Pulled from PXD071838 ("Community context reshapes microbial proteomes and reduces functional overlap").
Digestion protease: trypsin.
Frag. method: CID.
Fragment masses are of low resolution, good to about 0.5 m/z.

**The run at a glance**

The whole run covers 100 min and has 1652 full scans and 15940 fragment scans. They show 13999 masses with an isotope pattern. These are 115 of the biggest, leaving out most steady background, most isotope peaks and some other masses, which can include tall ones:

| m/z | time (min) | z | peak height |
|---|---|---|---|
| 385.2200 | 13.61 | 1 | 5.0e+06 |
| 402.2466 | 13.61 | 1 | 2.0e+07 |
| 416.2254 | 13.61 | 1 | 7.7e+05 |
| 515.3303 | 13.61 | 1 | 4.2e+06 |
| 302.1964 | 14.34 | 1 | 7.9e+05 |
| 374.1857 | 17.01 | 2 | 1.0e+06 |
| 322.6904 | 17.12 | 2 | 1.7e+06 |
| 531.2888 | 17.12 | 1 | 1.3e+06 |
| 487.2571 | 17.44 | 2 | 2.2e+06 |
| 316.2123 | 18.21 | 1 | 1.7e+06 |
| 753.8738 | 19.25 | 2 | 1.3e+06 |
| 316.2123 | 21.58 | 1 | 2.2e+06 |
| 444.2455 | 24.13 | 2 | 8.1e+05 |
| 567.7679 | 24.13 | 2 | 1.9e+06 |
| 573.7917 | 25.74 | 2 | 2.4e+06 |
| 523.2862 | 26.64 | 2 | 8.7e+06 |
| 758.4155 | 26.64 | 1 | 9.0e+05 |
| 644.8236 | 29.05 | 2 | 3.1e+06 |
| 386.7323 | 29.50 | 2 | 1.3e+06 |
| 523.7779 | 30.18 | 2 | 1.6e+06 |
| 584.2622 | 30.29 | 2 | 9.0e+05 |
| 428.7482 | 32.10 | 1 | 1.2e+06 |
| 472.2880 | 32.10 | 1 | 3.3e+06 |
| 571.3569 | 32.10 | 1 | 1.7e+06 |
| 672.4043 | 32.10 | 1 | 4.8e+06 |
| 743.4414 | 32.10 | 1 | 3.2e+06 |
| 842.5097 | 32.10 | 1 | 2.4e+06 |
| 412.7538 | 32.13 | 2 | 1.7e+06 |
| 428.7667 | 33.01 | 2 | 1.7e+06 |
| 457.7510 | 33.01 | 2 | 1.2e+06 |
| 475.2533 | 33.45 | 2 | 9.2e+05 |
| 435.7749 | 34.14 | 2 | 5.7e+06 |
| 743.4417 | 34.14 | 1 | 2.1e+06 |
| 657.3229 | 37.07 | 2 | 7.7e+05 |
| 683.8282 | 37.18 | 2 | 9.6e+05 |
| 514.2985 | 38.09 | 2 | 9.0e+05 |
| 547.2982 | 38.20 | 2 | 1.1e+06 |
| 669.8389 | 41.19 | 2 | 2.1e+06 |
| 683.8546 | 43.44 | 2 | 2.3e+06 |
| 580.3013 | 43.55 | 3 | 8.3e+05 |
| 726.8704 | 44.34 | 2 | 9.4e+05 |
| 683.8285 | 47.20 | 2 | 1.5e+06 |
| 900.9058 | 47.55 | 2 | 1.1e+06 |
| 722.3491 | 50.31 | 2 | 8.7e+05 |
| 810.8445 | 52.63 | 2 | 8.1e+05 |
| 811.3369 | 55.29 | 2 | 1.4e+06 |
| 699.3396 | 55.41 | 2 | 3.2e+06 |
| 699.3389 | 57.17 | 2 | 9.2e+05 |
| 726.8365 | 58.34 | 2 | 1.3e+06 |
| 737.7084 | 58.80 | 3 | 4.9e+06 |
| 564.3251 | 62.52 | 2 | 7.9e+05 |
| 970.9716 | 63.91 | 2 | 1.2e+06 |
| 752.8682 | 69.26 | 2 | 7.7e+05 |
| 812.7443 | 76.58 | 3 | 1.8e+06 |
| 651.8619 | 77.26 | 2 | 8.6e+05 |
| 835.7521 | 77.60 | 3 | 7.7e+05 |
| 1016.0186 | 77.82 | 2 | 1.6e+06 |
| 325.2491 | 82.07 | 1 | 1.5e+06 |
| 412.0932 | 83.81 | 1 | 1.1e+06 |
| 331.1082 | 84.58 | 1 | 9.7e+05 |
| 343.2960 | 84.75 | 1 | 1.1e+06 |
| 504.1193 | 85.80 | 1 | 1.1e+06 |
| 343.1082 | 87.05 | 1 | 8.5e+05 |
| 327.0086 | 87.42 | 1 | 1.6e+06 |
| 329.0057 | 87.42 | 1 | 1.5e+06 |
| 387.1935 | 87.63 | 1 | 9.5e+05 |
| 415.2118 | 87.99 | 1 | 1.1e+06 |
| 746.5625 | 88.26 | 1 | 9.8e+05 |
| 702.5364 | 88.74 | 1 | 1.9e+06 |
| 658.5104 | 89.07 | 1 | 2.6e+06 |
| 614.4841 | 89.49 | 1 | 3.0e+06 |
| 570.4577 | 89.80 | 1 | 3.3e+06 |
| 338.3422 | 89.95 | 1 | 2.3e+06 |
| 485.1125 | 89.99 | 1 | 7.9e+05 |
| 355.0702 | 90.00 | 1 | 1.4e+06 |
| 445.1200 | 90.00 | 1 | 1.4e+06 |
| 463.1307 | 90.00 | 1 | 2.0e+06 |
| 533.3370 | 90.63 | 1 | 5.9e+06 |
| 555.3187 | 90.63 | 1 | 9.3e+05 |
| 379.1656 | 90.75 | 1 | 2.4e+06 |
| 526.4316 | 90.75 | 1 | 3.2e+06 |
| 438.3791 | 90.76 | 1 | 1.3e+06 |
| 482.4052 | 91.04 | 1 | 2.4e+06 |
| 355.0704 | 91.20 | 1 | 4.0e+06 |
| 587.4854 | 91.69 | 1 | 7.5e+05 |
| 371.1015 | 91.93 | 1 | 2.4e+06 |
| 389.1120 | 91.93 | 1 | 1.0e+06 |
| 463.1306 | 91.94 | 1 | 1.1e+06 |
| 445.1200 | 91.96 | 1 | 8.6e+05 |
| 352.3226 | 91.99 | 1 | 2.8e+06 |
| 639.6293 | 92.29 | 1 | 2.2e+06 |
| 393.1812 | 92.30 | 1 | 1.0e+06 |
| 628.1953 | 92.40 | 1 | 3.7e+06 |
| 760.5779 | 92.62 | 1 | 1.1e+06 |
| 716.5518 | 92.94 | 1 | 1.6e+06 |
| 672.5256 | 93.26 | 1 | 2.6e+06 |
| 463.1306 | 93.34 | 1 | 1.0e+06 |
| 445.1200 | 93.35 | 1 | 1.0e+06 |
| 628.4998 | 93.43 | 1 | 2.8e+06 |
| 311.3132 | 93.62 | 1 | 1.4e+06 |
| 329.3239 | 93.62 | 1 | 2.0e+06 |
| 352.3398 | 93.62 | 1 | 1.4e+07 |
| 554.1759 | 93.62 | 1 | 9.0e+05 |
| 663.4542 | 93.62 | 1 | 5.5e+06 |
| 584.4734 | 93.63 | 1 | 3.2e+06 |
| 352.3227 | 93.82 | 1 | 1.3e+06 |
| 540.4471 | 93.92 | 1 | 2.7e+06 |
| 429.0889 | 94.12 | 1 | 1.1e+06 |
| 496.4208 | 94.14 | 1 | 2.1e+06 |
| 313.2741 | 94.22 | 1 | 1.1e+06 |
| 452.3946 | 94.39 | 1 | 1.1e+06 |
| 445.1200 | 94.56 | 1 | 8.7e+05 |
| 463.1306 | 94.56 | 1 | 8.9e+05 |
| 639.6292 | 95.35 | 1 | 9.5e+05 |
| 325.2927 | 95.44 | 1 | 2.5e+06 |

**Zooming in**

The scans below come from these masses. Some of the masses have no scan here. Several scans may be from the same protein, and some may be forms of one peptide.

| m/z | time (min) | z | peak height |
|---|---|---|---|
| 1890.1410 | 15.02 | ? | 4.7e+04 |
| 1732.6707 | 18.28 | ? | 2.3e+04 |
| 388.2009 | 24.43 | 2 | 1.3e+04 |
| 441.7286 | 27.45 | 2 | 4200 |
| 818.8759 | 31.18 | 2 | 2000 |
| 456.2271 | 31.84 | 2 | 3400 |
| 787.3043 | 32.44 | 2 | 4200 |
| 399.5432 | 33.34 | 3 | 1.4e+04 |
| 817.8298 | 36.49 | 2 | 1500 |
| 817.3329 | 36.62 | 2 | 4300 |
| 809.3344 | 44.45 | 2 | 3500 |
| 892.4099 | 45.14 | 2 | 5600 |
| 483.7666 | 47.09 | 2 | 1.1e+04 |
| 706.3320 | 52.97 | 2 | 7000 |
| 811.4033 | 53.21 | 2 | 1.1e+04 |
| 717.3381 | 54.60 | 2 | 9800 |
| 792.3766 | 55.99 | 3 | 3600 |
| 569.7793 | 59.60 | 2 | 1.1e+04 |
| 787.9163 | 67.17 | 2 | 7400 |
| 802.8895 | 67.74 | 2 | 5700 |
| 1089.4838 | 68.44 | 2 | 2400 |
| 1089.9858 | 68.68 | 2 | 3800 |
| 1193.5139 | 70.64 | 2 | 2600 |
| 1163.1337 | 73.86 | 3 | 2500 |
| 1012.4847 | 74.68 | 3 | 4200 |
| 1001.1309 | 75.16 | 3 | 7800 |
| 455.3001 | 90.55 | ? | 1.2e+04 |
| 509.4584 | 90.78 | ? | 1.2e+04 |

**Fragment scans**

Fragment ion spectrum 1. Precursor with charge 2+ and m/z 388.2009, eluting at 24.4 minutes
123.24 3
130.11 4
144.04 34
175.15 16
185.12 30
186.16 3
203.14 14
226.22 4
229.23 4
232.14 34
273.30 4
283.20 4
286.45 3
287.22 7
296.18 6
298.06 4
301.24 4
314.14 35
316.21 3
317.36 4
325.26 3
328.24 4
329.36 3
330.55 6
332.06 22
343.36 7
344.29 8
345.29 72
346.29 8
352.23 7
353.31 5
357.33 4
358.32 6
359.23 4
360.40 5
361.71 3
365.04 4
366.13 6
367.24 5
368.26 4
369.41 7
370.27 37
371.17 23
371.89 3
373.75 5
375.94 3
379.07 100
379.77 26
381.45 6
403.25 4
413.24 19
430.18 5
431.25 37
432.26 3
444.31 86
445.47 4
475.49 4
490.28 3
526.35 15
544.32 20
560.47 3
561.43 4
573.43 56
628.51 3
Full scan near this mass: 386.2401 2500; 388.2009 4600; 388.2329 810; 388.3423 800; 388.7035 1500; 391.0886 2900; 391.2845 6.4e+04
Proposed sequence: DSEVLGR, confident, 99%
From: Glycosyl hydrolase family 67 N-terminus (SAMN02745229_03857, A0A1M6F6W8, Butyrivibrio fibrisolvens)
Peak assignments: 379.07 is prec-H2O^2+, 444.31 is y4, 345.29 is y3, 573.43 is y5, 431.25 is b4, 314.14 is b3-H2O, 232.14 is y2, 185.12 is b2-H2O, 332.06 is b3, 544.32 is b5, 413.24 is b4-H2O, 175.15 is y1 or a2, 526.35 is b5-H2O, 203.14 is b2, 445.47 is y4 M+1, 328.24 is y3-NH3, 432.26 is b4 M+1

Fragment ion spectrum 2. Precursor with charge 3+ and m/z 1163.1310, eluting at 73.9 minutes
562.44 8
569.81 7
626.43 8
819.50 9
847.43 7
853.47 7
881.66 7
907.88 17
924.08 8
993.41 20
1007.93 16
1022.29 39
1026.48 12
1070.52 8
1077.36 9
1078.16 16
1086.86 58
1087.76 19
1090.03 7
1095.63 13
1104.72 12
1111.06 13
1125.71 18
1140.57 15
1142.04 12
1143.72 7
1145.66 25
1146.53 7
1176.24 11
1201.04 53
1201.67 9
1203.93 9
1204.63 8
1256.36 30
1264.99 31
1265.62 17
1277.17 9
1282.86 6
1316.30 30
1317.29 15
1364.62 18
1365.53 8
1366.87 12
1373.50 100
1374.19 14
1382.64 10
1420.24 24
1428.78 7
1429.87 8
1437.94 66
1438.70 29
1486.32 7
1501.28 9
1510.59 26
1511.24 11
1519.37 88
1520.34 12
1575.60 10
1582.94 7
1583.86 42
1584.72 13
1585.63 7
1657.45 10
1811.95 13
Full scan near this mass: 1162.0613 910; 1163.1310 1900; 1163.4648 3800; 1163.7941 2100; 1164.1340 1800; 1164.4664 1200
Proposed sequence: ASYEYEDTEDIEDDDDTDDLEKAFEEETR, confident, 99%
From: Multidrug efflux pump subunit AcrA (Membrane-fusion protein) (SAMN02745229_00488, A0A1M5T5S8, Butyrivibrio fibrisolvens)
Peak assignments: 1373.50 is y23^2+, 1519.37 is y25^2+, 1437.94 is y24^2+, 1086.86 is y18^2+, 1583.86 is y26^2+, 1022.29 is y17^2+, 1264.99 is y21^2+, 1366.87 is y11, 1657.45 is b28^2+, 626.43 is y10^2+, 1070.52 is b9-H2O, 1582.94 is y13, 569.81 is y9^2+, 1428.78 is y24-H2O^2+

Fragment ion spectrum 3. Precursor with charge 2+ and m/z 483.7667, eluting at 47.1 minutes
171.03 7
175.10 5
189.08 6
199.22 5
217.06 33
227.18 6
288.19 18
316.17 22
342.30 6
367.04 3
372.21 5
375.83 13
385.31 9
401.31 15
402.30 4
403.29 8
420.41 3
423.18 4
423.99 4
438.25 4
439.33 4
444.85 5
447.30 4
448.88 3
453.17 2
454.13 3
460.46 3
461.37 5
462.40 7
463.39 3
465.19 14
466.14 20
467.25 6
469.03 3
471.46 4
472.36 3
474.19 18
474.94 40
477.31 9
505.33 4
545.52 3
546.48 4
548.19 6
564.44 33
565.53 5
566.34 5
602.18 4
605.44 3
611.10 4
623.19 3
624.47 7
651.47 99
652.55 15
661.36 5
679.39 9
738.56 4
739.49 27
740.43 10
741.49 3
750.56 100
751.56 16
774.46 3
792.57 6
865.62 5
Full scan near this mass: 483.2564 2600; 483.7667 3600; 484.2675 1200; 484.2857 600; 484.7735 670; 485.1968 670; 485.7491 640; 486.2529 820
Proposed sequence: TDVSYLIR, confident, 99%
From: Glycosyl hydrolase family 67 N-terminus (SAMN02745229_03857, A0A1M6F6W8, Butyrivibrio fibrisolvens)
Peak assignments: 750.56 is y6, 651.47 is y5, 474.94 is prec-H2O^2+, 217.06 is b2, 564.44 is y4, 316.17 is b3, 288.19 is a3 or y2, 751.56 is y6 M+1, 401.31 is y3, 652.55 is y5 M+1, 375.83 is y6^2+, 385.31 is b4-H2O, 679.39 is b6, 403.29 is b4, 189.08 is a2, 792.57 is b7, 661.36 is b6-H2O, 566.34 is b5, 199.22 is b2-H2O, 865.62 is y7, 565.53 is y4 M+1, 175.10 is y1, 402.30 is y3 M+1, 774.46 is b7-H2O

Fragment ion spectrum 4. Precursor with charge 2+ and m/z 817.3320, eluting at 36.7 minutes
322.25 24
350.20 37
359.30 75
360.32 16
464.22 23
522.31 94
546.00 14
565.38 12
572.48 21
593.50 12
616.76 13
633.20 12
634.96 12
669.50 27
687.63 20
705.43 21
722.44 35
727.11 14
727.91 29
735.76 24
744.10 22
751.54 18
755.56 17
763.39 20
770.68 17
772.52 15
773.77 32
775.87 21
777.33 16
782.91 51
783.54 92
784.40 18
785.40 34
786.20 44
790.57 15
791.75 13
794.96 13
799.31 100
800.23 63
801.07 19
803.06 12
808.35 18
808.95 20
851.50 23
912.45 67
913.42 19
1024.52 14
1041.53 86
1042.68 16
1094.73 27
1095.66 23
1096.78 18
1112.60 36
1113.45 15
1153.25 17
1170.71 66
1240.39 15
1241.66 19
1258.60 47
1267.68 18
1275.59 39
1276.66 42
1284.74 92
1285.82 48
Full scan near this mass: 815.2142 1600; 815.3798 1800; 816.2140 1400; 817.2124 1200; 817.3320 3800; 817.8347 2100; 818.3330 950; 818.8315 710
Proposed sequence: YWNEEENM[+15.9949]YPSR, confident, 99%
From: Glycosyl hydrolase family 67 N-terminus (SAMN02745229_03857, A0A1M6F6W8, Butyrivibrio fibrisolvens)
Peak assignments: 522.31 is y4, 1284.74 is y10, 783.54 is y6, 1041.53 is y8, 359.30 is y3, 912.45 is y7, 1170.71 is y9, 1285.82 is y10 M+1, 1275.59 is b9, 350.20 is b2, 1112.60 is b8, 722.44 is b5, 669.50 is y5, 322.25 is a2, 851.50 is b6, 464.22 is b3, 705.43 is b5-NH3, 913.42 is y7 M+1, 808.35 is prec-H2O^2+, 784.40 is y6 M+1, 1267.68 is y10-NH3, 360.32 is y3 M+1, 1042.68 is y8 M+1, 1113.45 is b8 M+1, 1024.52 is y8-NH3, 593.50 is b4, 565.38 is a4

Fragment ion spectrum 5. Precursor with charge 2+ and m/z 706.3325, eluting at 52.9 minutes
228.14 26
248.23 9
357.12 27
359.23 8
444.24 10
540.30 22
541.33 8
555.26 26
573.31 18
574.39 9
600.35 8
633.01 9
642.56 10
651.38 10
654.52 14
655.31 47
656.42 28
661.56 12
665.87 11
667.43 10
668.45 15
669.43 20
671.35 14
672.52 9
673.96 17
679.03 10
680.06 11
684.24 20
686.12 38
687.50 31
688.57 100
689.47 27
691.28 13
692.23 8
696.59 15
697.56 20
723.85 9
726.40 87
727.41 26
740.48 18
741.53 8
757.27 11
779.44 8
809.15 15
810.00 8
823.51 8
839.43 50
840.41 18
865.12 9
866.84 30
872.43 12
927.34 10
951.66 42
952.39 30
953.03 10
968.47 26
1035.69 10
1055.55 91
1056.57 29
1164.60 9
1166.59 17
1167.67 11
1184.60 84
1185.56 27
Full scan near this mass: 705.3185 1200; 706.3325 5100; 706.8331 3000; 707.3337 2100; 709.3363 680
Proposed sequence: NLESEIADYETK, confident, 99%
From: Multidrug efflux pump subunit AcrA (Membrane-fusion protein) (SAMN02745229_00488, A0A1M5T5S8, Butyrivibrio fibrisolvens)
Peak assignments: 1055.55 is y9, 726.40 is y6, 1184.60 is y10, 839.43 is y7, 655.31 is y5, 1056.57 is y9 M+1, 357.12 is b3, 1185.56 is y10 M+1, 968.47 is y8, 555.26 is b5-H2O, 228.14 is b2, 727.41 is y6 M+1, 540.30 is y4, 697.56 is prec-H2O^2+, 840.41 is y7 M+1, 573.31 is b5, 872.43 is b8, 757.27 is b7, 444.24 is b4, 574.39 is b5 M+1, 1164.60 is b10, 248.23 is y2, 359.23 is y3-H2O, 541.33 is y4 M+1

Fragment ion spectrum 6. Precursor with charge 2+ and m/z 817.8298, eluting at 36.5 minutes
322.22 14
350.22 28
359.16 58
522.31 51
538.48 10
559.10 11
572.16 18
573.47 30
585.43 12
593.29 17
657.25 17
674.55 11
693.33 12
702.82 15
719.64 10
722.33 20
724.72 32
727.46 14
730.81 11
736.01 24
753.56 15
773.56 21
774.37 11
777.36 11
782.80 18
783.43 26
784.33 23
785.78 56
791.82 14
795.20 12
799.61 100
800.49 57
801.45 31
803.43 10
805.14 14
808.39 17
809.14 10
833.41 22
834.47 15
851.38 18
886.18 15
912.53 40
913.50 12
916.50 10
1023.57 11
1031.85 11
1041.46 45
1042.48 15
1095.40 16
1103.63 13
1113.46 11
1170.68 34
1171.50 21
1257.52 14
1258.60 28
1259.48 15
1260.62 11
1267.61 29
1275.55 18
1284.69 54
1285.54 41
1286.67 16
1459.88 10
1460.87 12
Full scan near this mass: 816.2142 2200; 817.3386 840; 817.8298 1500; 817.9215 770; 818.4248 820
Proposed sequence: YWNEEENM[+15.9949]YPSR as its M+1 isotope, probable, 90%
From: Glycosyl hydrolase family 67 N-terminus (SAMN02745229_03857, A0A1M6F6W8, Butyrivibrio fibrisolvens)
Peak assignments: 359.16 is y3, 1284.69 is y10, 522.31 is y4, 1041.46 is y8, 1285.54 is y10 M+1, 912.53 is y7, 1170.68 is y9, 1267.61 is y10-NH3, 350.22 is b2, 1258.60 is b9-NH3, 783.43 is y6, 736.01 is y11^2+, 833.41 is b6-H2O, 1171.50 is y9 M+1, 722.33 is b5, 1275.55 is b9, 851.38 is b6, 593.29 is b4, 808.39 is prec-H2O^2+, 1095.40 is b8-NH3, 1042.48 is y8 M+1, 1259.48 is b9-NH3 M+1, 1257.52 is b9-H2O, 322.22 is a2, 913.50 is y7 M+1

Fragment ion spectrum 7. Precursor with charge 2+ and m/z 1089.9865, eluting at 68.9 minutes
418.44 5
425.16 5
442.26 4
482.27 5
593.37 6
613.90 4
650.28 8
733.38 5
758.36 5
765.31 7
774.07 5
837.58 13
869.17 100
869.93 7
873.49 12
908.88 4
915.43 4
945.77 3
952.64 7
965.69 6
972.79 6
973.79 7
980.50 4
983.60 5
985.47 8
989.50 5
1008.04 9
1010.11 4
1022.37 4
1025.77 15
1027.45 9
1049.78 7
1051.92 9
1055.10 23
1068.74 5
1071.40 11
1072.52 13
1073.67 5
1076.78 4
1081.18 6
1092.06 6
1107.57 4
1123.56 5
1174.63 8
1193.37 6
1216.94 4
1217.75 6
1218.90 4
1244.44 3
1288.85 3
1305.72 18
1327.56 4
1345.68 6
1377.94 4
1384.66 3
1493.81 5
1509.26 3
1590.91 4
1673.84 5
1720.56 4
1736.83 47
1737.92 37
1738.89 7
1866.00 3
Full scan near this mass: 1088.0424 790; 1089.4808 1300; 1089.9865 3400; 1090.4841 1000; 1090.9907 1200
Proposed sequence: VNVEPM[+15.9949]FEEDVDFETFSK as its M+1 isotope, probable, 90%
From: Lysine--tRNA ligase (lysS, A0A1M5ZXE0, Butyrivibrio fibrisolvens)
Peak assignments: 869.17 is y14^2+, 1736.83 is y14, 1737.92 is y14 M+1, 1305.72 is b11, 873.49 is y7, 593.37 is y5-H2O, 1345.68 is y11, 758.36 is y6, 425.16 is b4-NH3, 482.27 is y4, 1327.56 is y11-H2O, 442.26 is b4, 1866.00 is y15

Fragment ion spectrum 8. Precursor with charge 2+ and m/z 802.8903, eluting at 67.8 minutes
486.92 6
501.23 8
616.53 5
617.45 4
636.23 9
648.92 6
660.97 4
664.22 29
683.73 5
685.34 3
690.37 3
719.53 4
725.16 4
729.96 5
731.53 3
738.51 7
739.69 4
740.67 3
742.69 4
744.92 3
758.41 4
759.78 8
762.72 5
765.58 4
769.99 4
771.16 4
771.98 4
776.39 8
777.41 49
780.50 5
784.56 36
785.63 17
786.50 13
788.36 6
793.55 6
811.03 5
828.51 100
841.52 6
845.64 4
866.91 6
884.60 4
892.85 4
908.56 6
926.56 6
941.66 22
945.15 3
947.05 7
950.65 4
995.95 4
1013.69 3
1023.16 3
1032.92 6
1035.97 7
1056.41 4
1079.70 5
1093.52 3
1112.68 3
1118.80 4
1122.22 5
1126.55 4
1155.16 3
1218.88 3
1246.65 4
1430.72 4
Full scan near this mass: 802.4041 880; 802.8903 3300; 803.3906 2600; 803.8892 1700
Proposed sequence: [-17.0265]-QQFGGYLPENELAR, confident, 99%
From: Glycosyl hydrolase family 67 N-terminus (SAMN02745229_03857, A0A1M6F6W8, Butyrivibrio fibrisolvens)
Peak assignments: 828.51 is y7, 777.41 is b7, 664.22 is b6, 941.66 is y8, 636.23 is a6, 501.23 is b5, 1246.65 is b11, 1430.72 is b13, 731.53 is y6

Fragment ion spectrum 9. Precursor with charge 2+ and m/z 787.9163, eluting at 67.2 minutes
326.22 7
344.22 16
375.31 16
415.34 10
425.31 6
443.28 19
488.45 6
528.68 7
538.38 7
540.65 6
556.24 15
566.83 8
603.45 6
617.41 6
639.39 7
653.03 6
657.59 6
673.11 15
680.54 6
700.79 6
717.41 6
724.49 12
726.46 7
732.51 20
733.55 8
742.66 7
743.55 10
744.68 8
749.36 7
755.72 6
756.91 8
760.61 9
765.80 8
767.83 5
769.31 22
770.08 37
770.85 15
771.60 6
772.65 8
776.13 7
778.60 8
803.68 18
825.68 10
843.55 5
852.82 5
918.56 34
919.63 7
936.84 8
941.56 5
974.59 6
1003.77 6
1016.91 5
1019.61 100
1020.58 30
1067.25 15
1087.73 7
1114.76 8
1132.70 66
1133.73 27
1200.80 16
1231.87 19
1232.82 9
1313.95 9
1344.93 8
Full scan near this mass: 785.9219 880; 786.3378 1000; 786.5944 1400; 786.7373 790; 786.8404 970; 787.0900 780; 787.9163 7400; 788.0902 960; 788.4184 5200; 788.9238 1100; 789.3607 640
Proposed sequence: TELVITDADELISR, confident, 99%
From: Glycosyl hydrolase family 67 N-terminus (SAMN02745229_03857, A0A1M6F6W8, Butyrivibrio fibrisolvens)
Peak assignments: 1019.61 is y9, 1132.70 is y10, 918.56 is y8, 1020.58 is y9 M+1, 1133.73 is y10 M+1, 732.51 is y6, 1231.87 is y11, 443.28 is b4, 803.68 is y7, 1200.80 is b11, 375.31 is y3, 344.22 is b3, 556.24 is b5, 673.11 is y12^2+, 415.34 is a4, 825.68 is b8-H2O, 1313.95 is b12, 1232.82 is y11 M+1, 772.65 is b7, 1114.76 is y10-H2O, 733.55 is y6 M+1, 1344.93 is y12, 538.38 is b5-H2O, 639.39 is b6-H2O, 1087.73 is b10, 919.63 is y8 M+1, 326.22 is b3-H2O, 425.31 is b4-H2O, 617.41 is y5, 657.59 is b6, 488.45 is y4, 843.55 is b8

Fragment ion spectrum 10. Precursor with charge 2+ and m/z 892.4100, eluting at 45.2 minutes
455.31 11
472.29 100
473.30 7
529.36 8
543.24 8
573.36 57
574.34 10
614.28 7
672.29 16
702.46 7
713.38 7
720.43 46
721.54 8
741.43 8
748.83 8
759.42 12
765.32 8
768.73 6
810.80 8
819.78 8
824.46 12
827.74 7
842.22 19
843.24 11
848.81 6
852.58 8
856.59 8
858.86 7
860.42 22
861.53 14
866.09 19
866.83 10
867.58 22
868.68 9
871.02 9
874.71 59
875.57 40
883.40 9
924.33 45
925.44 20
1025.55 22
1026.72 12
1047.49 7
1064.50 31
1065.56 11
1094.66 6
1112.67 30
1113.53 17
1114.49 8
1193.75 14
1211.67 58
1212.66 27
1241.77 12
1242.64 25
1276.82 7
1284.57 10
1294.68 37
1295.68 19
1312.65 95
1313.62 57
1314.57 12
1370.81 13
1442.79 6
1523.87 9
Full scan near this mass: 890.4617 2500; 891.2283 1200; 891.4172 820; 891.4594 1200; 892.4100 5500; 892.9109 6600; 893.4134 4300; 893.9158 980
Proposed sequence: AAEAAEESTGFFTPNNK, confident, 99%
From: Lysine--tRNA ligase (lysS, A0A1M5ZXE0, Butyrivibrio fibrisolvens)
Peak assignments: 472.29 is y4, 1312.65 is b13, 1211.67 is b12, 573.36 is y5, 1313.62 is b13 M+1, 720.43 is y6, 924.33 is y8, 1294.68 is b13-H2O, 1064.50 is b11, 1112.67 is y10, 1212.66 is b12 M+1, 1025.55 is y9, 867.58 is y7, 860.42 is b9, 925.44 is y8 M+1, 1295.68 is b13-H2O M+1, 1113.53 is y10 M+1, 672.29 is b7, 861.53 is b9 M+1, 1370.81 is y12, 1241.77 is y11, 1026.72 is y9 M+1, 759.42 is b8, 455.31 is y4-NH3, 1065.56 is b11 M+1, 574.34 is y5 M+1, 868.68 is y7 M+1, 883.40 is prec-H2O^2+, 1523.87 is b15, 741.43 is b8-H2O, 543.24 is b6, 702.46 is y6-H2O, 473.30 is y4 M+1, 1047.49 is b11-NH3, 1094.66 is y10-H2O

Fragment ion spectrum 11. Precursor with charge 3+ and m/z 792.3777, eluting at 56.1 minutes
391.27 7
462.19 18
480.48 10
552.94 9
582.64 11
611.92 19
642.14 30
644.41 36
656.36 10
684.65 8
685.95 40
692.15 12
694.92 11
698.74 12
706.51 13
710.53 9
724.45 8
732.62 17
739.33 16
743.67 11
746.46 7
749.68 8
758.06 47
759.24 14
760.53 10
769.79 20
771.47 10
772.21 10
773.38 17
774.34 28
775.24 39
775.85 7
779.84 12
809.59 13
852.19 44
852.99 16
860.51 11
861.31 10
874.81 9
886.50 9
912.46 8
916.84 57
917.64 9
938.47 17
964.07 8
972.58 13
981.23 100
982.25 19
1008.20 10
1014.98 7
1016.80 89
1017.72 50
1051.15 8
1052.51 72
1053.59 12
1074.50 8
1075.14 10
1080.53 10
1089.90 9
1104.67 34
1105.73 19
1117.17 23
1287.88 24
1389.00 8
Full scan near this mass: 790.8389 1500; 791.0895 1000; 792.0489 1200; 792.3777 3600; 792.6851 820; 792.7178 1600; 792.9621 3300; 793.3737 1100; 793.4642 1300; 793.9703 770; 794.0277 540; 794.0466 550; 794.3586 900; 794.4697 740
Proposed sequence: AAEAAEESTGFFTPN[+0.9840]NKIDFSK, possible, 55%; or AAEAAEESTGFFTPNN[+0.9840]KIDFSK, unlikely, 10%
From: Lysine--tRNA ligase (lysS, A0A1M5ZXE0, Butyrivibrio fibrisolvens), if the peptide is right
Peak assignments (best match): 981.23 is y17^2+, 1016.80 is y18^2+, 1052.51 is y19^2+, 916.84 is y16^2+, 758.06 is y13^2+, 852.19 is y15^2+, 1117.17 is y20^2+, 611.92 is y16^3+, 972.58 is y17-H2O^2+, 860.51 is b9, 656.36 is y11^2+

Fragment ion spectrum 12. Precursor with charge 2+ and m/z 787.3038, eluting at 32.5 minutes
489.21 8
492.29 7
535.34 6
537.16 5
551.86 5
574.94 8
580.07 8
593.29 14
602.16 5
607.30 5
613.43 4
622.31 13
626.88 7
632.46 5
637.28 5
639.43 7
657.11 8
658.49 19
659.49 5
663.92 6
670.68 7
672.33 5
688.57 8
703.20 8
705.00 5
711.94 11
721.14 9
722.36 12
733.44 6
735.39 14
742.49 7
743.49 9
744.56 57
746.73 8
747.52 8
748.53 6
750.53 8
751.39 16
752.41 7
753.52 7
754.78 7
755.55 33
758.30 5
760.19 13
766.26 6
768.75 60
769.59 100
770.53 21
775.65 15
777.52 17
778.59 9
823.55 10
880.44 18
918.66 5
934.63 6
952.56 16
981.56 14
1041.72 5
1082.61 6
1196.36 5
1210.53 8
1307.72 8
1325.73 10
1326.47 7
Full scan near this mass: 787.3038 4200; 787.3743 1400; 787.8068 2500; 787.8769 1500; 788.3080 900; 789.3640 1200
Proposed sequence: TVYQTTEEDEEDD, confident, 99%
From: ATPase components of ABC transporters with duplicated ATPase domains (SAMN02745229_00952, A0A1M5W8L7, Butyrivibrio fibrisolvens)
Peak assignments: 880.44 is y7, 751.39 is y6, 952.56 is b8, 981.56 is y8, 593.29 is b5, 622.31 is y5, 1325.73 is b11, 823.55 is b7, 1210.53 is y10, 489.21 is y4-H2O, 1307.72 is b11-H2O, 492.29 is b4, 752.41 is y6 M+1, 934.63 is b8-H2O, 733.44 is y6-H2O, 1082.61 is y9

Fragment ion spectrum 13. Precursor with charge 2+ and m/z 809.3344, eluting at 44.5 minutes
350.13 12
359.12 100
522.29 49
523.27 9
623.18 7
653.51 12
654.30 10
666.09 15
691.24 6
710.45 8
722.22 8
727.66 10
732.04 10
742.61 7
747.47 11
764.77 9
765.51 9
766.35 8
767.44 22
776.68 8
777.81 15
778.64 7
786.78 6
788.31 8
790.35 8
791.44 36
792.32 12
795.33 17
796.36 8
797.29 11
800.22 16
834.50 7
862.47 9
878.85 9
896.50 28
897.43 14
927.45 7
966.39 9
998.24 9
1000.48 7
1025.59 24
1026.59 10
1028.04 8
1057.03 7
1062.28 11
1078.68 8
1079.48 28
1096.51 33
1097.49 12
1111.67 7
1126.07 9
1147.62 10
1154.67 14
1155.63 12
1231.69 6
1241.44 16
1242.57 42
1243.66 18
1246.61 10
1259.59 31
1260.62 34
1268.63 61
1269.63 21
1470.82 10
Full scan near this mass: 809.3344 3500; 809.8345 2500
Compared with scan 4, the neutral mass is about 16.00 Da lighter. Recurring here: scan 4's b2, b5, y3 and y4. Moved by the same mass: scan 4's b8 to 1096.51, b9 to 1259.59, y5 to 653.51, y6 to 767.44, y7 to 896.50.
Proposed sequence: YWNEEENMYPSR, confident, 99%
From: Glycosyl hydrolase family 67 N-terminus (SAMN02745229_03857, A0A1M6F6W8, Butyrivibrio fibrisolvens)
Peak assignments: 359.12 is y3, 1268.63 is y10, 522.29 is y4, 1242.57 is b9-NH3, 1096.51 is b8, 1259.59 is b9, 1079.48 is b8-NH3, 896.50 is y7, 1025.59 is y8, 767.44 is y6, 1269.63 is y10 M+1, 1243.66 is b9-NH3 M+1, 1241.44 is b9-H2O, 1154.67 is y9, 897.43 is y7 M+1, 350.13 is b2, 1097.49 is b8 M+1, 653.51 is y5, 1155.63 is y9 M+1, 1026.59 is y8 M+1, 523.27 is y4 M+1, 722.22 is b5, 834.50 is b6-NH3, 1231.69 is a9

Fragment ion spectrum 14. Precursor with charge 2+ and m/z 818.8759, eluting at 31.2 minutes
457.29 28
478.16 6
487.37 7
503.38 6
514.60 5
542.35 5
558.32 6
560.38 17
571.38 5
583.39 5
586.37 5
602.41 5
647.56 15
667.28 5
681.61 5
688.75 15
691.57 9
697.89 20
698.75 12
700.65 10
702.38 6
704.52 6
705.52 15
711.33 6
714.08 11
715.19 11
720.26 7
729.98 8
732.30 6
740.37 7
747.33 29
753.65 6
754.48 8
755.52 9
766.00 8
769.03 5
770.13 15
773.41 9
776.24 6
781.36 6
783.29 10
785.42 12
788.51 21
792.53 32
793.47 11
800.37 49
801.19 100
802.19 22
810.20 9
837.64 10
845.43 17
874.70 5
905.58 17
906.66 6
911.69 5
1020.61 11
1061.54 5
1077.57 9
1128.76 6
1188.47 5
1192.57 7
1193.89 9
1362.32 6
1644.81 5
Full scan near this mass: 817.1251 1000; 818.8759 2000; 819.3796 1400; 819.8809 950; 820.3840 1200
Proposed sequence: IETTN[+0.9840]GDISM[+15.9949]TPGQR, confident, 98%
From: ATPase components of ABC transporters with duplicated ATPase domains (SAMN02745229_00952, A0A1M5W8L7, Butyrivibrio fibrisolvens)
Peak assignments: 792.53 is y7, 457.29 is y4, 697.89 is y13^2+, 905.58 is y8, 560.38 is b5, 845.43 is b8, 647.56 is y12^2+, 705.52 is y6, 793.47 is y7 M+1, 1020.61 is y9, 810.20 is prec-H2O^2+, 1077.57 is y10, 1192.57 is y11, 704.52 is a7, 732.30 is b7, 558.32 is y5, 906.66 is y8 M+1, 1061.54 is b10-H2O, 542.35 is b5-H2O

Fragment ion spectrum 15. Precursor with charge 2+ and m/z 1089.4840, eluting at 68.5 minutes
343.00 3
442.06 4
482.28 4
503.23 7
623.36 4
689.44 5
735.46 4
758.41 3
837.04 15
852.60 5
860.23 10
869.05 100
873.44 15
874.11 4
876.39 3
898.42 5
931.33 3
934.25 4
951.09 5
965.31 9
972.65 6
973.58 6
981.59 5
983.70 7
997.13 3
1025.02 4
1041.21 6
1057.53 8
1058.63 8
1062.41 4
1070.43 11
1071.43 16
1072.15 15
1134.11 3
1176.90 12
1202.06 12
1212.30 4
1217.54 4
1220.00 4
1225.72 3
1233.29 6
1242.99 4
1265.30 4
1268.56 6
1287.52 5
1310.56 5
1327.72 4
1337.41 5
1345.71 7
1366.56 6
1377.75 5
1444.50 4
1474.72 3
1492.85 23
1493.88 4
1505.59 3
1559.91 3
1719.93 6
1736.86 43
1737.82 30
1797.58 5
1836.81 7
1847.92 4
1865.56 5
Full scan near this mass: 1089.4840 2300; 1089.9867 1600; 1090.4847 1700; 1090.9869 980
Proposed sequence: VNVEPM[+15.9949]FEEDVDFETFSK, confident, 99%
From: Lysine--tRNA ligase (lysS, A0A1M5ZXE0, Butyrivibrio fibrisolvens)
Peak assignments: 869.05 is y14^2+, 1736.86 is y14, 1737.82 is y14 M+1, 1492.85 is y12, 873.44 is y7, 1070.43 is y9-NH3, 860.23 is y14-H2O^2+, 1345.71 is y11, 972.65 is y8, 1719.93 is y14-NH3, 1287.52 is b11-H2O, 1327.72 is y11-H2O, 1847.92 is y15-H2O, 1493.88 is y12 M+1, 482.28 is y4, 758.41 is y6, 1474.72 is y12-H2O

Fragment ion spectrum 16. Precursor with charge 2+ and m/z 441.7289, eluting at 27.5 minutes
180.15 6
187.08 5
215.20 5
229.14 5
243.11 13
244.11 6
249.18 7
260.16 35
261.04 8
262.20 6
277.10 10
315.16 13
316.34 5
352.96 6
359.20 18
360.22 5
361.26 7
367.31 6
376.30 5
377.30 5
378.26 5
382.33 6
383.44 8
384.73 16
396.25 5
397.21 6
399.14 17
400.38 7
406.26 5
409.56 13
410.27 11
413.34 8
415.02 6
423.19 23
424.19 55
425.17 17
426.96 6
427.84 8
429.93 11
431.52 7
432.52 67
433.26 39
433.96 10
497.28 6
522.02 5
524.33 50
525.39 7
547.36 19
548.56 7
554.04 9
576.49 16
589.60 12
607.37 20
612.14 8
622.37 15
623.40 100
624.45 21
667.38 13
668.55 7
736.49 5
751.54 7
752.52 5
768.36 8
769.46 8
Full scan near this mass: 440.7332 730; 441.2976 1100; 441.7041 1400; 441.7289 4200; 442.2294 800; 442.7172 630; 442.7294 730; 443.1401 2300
Proposed sequence: MQVYVSR, confident, 98%
From: Lysine--tRNA ligase (lysS, A0A1M5ZXE0, Butyrivibrio fibrisolvens)
Peak assignments: 623.40 is y5, 432.52 is prec-H2O^2+, 524.33 is y4, 260.16 is b2, 624.45 is y5 M+1, 359.20 is b3, 243.11 is b2-NH3, 361.26 is y3, 751.54 is y6, 525.39 is y4 M+1, 360.22 is b3 M+1

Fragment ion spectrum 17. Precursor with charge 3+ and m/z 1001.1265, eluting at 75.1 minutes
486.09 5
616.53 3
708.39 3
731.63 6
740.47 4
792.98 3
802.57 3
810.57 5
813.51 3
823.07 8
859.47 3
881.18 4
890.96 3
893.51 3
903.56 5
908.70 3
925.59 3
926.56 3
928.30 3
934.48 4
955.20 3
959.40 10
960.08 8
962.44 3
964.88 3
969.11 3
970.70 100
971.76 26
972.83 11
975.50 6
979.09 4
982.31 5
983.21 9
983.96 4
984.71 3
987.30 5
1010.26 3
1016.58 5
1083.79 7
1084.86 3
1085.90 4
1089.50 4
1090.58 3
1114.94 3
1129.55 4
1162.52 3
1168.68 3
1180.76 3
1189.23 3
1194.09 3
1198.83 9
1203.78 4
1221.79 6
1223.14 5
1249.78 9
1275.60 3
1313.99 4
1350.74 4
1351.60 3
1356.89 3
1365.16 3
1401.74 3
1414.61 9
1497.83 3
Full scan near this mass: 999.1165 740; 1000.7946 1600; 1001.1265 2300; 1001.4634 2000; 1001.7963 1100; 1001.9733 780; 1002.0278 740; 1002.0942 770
Proposed sequence: EAEDAKDAYDLEM[+15.9949]FSADIPAADIQSIR as its M+1 isotope, probable, 90%
From: Multidrug efflux pump subunit AcrA (Membrane-fusion protein) (SAMN02745229_00488, A0A1M5T5S8, Butyrivibrio fibrisolvens)
Peak assignments: 970.70 is y9, 971.76 is y9 M+1, 959.40 is b17^2+, 1198.83 is y11, 1249.78 is b23^2+, 823.07 is b14^2+, 1083.79 is y10, 1221.79 is b11, 731.63 is y6, 1350.74 is b12, 1084.86 is y10 M+1, 616.53 is y5, 1497.83 is b13, 1356.89 is y13, 802.57 is y7, 1351.60 is b12 M+1, 1180.76 is y11-H2O, 813.51 is b8-NH3

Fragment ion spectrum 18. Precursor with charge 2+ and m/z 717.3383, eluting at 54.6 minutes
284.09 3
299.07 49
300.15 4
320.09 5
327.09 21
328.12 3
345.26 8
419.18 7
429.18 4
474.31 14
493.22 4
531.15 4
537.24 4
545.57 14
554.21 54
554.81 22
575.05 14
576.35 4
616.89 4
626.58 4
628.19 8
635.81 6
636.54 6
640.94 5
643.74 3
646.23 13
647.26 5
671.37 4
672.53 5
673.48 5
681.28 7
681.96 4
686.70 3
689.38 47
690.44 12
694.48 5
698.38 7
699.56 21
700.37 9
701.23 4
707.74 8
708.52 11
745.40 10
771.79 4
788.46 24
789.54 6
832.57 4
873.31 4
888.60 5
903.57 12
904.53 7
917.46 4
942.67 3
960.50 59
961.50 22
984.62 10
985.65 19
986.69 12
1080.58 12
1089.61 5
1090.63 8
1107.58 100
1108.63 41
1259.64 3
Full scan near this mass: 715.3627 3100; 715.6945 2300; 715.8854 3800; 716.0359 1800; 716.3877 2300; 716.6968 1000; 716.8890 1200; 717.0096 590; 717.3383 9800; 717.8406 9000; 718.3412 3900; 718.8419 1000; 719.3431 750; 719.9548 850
Proposed sequence: YYFGDVNTEGLR, confident, 99%
From: Glycosyl hydrolase family 67 N-terminus (SAMN02745229_03857, A0A1M6F6W8, Butyrivibrio fibrisolvens)
Peak assignments: 1107.58 is y10, 960.50 is y9, 554.21 is y10^2+, 299.07 is a2, 689.38 is y6, 1108.63 is y10 M+1, 788.46 is y7, 961.50 is y9 M+1, 327.09 is b2, 575.05 is y5, 474.31 is y4 or b3, 646.23 is b5, 690.44 is y6 M+1, 903.57 is y8, 708.52 is prec-H2O^2+, 745.40 is b6, 628.19 is b5-H2O, 1090.63 is y10-NH3, 345.26 is y3, 904.53 is y8 M+1, 789.54 is y7 M+1, 635.81 is y11^2+, 647.26 is b5 M+1, 671.37 is y6-H2O, 531.15 is b4, 1259.64 is b11

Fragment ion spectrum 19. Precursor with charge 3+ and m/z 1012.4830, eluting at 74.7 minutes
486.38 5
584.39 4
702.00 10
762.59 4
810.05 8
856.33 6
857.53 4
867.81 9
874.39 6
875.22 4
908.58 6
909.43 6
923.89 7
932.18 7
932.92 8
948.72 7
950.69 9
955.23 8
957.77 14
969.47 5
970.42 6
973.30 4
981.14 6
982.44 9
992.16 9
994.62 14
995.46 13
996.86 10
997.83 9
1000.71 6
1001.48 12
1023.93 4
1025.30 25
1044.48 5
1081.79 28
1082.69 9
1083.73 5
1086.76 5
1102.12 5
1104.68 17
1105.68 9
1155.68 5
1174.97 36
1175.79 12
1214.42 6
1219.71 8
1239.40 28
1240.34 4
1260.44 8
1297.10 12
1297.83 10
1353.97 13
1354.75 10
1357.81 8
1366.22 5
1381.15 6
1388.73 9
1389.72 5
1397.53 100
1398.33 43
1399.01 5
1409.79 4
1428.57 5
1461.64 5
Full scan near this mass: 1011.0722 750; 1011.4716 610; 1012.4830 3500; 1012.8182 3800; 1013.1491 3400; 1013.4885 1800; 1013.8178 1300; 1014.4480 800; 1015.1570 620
Proposed sequence: IESNDEWISVEDSEGKLPVFEQIDEK, confident, 99%
From: Glycosyl hydrolase family 67 N-terminus (SAMN02745229_03857, A0A1M6F6W8, Butyrivibrio fibrisolvens)
Peak assignments: 1397.53 is y24^2+, 1174.97 is y20^2+, 1081.79 is y19^2+, 1239.40 is y21^2+, 1025.30 is y18^2+, 1104.68 is y9, 1353.97 is y23^2+, 1297.10 is y22^2+, 702.00 is y12^2+, 867.81 is y15^2+, 1105.68 is y9 M+1, 810.05 is y14^2+, 856.33 is b7-H2O, 874.39 is b7, 908.58 is y7, 970.42 is b8-NH3, 969.47 is b8-H2O, 1461.64 is y25^2+

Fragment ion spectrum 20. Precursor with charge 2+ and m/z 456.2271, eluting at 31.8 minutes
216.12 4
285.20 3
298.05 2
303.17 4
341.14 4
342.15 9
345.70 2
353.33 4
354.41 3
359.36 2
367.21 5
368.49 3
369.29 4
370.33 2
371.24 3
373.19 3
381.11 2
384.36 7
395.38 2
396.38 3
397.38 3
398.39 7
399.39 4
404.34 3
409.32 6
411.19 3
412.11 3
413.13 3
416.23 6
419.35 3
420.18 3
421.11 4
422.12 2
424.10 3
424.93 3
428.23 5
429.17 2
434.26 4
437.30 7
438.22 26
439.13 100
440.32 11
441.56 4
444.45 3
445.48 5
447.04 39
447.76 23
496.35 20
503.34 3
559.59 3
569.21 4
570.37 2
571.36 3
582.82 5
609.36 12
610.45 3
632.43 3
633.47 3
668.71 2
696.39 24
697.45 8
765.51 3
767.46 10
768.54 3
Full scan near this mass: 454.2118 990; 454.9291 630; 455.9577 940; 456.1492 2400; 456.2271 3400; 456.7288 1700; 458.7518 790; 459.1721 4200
Proposed sequence: SGASLSFDK, confident, 99%
From: Multidrug efflux pump subunit AcrA (Membrane-fusion protein) (SAMN02745229_00488, A0A1M5T5S8, Butyrivibrio fibrisolvens)
Peak assignments: 447.04 is prec-H2O^2+, 696.39 is y6, 496.35 is y4, 609.36 is y5, 767.46 is y7, 697.45 is y6 M+1, 416.23 is b5, 409.32 is y3, 216.12 is b3, 303.17 is b4, 285.20 is b4-H2O, 768.54 is y7 M+1, 610.45 is y5 M+1, 632.43 is b7-H2O, 503.34 is b6

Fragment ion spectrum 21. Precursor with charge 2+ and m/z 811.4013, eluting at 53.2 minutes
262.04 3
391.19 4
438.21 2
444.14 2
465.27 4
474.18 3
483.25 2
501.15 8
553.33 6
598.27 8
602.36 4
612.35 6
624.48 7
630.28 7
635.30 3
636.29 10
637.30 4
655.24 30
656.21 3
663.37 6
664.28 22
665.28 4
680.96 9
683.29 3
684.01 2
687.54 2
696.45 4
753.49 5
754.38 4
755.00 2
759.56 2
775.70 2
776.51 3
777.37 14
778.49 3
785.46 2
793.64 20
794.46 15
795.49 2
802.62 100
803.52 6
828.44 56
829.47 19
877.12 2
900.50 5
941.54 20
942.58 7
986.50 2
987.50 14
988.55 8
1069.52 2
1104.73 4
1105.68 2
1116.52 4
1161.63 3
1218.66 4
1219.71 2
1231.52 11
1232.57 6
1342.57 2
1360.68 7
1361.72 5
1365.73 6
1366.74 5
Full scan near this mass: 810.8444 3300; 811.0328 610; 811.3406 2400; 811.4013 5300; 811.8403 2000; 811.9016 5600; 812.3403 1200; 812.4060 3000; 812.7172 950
Relative to scan 8, this peptide measures about 17.02 Da heavier. The peaks in common include scan 8's y7 and y8. Shifted by that mass: that scan's b7 to 794.46.
Proposed sequence: QQFGGYLPENELAR, confident, 99%
From: Glycosyl hydrolase family 67 N-terminus (SAMN02745229_03857, A0A1M6F6W8, Butyrivibrio fibrisolvens)
Peak assignments: 802.62 is prec-H2O^2+, 828.44 is y7, 664.28 is b6-NH3, 941.54 is y8, 829.47 is y7 M+1, 794.46 is b7, 777.37 is b7-NH3, 501.15 is b5-NH3, 942.58 is y8 M+1, 1365.73 is y12, 663.37 is b6-H2O, 1366.74 is y12 M+1, 665.28 is b6-NH3 M+1, 1116.52 is b10-H2O, 1104.73 is y9, 602.36 is y5, 1218.66 is y11, 1161.63 is y10, 778.49 is b7-NH3 M+1, 776.51 is b7-H2O, 1219.71 is y11 M+1, 795.49 is b7 M+1, 444.14 is b4-NH3, 1105.68 is y9 M+1

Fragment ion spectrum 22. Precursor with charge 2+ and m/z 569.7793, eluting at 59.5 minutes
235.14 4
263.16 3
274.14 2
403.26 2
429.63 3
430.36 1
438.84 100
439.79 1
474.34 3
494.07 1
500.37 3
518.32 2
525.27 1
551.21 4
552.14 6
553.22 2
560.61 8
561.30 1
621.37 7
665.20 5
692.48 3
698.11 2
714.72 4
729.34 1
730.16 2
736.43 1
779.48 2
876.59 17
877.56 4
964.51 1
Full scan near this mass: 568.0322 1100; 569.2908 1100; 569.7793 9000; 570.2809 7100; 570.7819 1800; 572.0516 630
Proposed sequence: DFPSAFAEVR, confident, 99%
From: Glycosyl hydrolase family 67 N-terminus (SAMN02745229_03857, A0A1M6F6W8, Butyrivibrio fibrisolvens)
Peak assignments: 438.84 is y8^2+, 876.59 is y8, 560.61 is prec-H2O^2+, 621.37 is y5, 235.14 is a2, 877.56 is y8 M+1, 474.34 is y4, 692.48 is y6, 263.16 is b2, 500.37 is b5-H2O, 518.32 is b5, 779.48 is y7, 403.26 is y3, 736.43 is b7, 964.51 is b9

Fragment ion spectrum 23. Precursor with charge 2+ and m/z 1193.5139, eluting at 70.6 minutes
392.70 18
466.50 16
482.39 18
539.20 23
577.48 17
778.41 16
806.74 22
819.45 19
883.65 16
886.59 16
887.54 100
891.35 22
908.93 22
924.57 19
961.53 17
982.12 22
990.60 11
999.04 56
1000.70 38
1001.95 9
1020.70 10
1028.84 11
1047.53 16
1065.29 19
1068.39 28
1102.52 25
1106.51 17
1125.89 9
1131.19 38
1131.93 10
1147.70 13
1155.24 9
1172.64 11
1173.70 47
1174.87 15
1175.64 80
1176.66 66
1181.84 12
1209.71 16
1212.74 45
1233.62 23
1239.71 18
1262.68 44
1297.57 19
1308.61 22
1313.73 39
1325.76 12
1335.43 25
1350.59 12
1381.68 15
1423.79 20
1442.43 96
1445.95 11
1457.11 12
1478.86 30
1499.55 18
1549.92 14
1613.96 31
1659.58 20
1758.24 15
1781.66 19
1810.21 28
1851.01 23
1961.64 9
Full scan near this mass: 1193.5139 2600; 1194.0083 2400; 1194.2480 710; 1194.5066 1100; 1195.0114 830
Proposed sequence: DAQVYEDSSEDFINAYNSYR, probable, 90%
From: Multidrug efflux pump subunit AcrA (Membrane-fusion protein) (SAMN02745229_00488, A0A1M5T5S8, Butyrivibrio fibrisolvens)
Peak assignments: 887.54 is y7, 1262.68 is y10, 1000.70 is y8, 1613.96 is b14, 1478.86 is y12, 539.20 is y4, 891.35 is b8-NH3, 1499.55 is b13, 1239.71 is b11, 577.48 is b5, 1106.51 is b10-H2O, 1147.70 is y9

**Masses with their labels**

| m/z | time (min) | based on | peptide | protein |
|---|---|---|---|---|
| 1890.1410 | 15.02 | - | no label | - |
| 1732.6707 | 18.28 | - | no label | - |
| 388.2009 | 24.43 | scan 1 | DSEVLGR | Glycosyl hydrolase family 67 N-terminus (A0A1M6F6W8) |
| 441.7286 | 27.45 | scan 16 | MQVYVSR | lysS |
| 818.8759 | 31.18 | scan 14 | IETTN[+0.9840]GDISM[+15.9949]TPGQR | ATPase components of ABC transporters with duplicated ATPase domains (A0A1M5W8L7) |
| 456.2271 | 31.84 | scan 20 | SGASLSFDK | Multidrug efflux pump subunit AcrA (Membrane-fusion protein) (A0A1M5T5S8) |
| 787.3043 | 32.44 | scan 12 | TVYQTTEEDEEDD | ATPase components of ABC transporters with duplicated ATPase domains (A0A1M5W8L7) |
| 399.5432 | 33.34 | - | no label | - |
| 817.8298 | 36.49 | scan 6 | YWNEEENM[+15.9949]YPSR as its M+1 isotope | Glycosyl hydrolase family 67 N-terminus (A0A1M6F6W8) |
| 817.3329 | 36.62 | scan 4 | YWNEEENM[+15.9949]YPSR | Glycosyl hydrolase family 67 N-terminus (A0A1M6F6W8) |
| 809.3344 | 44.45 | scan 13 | YWNEEENMYPSR | Glycosyl hydrolase family 67 N-terminus (A0A1M6F6W8) |
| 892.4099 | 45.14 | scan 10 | AAEAAEESTGFFTPNNK | lysS |
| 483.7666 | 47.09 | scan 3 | TDVSYLIR | Glycosyl hydrolase family 67 N-terminus (A0A1M6F6W8) |
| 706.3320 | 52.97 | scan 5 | NLESEIADYETK | Multidrug efflux pump subunit AcrA (Membrane-fusion protein) (A0A1M5T5S8) |
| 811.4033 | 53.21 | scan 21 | QQFGGYLPENELAR | Glycosyl hydrolase family 67 N-terminus (A0A1M6F6W8) |
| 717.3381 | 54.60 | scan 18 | YYFGDVNTEGLR | Glycosyl hydrolase family 67 N-terminus (A0A1M6F6W8) |
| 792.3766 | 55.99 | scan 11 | AAEAAEESTGFFTPN[+0.9840]NKIDFSK (uncertain) | lysS, if the peptide is right |
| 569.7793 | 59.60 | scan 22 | DFPSAFAEVR | Glycosyl hydrolase family 67 N-terminus (A0A1M6F6W8) |
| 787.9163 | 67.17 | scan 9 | TELVITDADELISR | Glycosyl hydrolase family 67 N-terminus (A0A1M6F6W8) |
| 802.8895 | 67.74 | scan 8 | [-17.0265]-QQFGGYLPENELAR | Glycosyl hydrolase family 67 N-terminus (A0A1M6F6W8) |
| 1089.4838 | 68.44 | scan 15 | VNVEPM[+15.9949]FEEDVDFETFSK | lysS |
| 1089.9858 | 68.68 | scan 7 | VNVEPM[+15.9949]FEEDVDFETFSK as its M+1 isotope | lysS |
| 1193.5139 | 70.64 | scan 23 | DAQVYEDSSEDFINAYNSYR | Multidrug efflux pump subunit AcrA (Membrane-fusion protein) (A0A1M5T5S8) |
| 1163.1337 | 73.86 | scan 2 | ASYEYEDTEDIEDDDDTDDLEKAFEEETR | Multidrug efflux pump subunit AcrA (Membrane-fusion protein) (A0A1M5T5S8) |
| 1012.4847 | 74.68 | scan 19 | IESNDEWISVEDSEGKLPVFEQIDEK | Glycosyl hydrolase family 67 N-terminus (A0A1M6F6W8) |
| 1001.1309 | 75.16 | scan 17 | EAEDAKDAYDLEM[+15.9949]FSADIPAADIQSIR as its M+1 isotope | Multidrug efflux pump subunit AcrA (Membrane-fusion protein) (A0A1M5T5S8) |
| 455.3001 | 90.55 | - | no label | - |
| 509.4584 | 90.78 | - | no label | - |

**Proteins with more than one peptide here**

- Scans 1, 3, 4, 6, 8, 9, 13, 18, 19, 21 and 22: 8 peptides of Glycosyl hydrolase family 67 N-terminus (SAMN02745229_03857, A0A1M6F6W8, Butyrivibrio fibrisolvens). These scans cover residues 142-155, 298-304, 350-361, 482-495, 638-649, 710-735, 823-832 and 885-892 of its 1006 residues.
- Scans 2, 5, 17, 20 and 23: 5 peptides of Multidrug efflux pump subunit AcrA (Membrane-fusion protein) (SAMN02745229_00488, A0A1M5T5S8, Butyrivibrio fibrisolvens). These scans cover residues 72-100, 230-265, 339-350 and 361-380 of its 674 residues.
- Scans 7, 10, 15 and 16: 3 peptides of Lysine--tRNA ligase (lysS, A0A1M5ZXE0, Butyrivibrio fibrisolvens). These scans cover residues 115-121, 530-546 and 552-569 of its 671 residues. Scan 11 may belong here too.
- Scans 12 and 14: 2 peptides of ATPase components of ABC transporters with duplicated ATPase domains (SAMN02745229_00952, A0A1M5W8L7, Butyrivibrio fibrisolvens). These scans cover residues 51-65 and 534-546 of its 546 residues.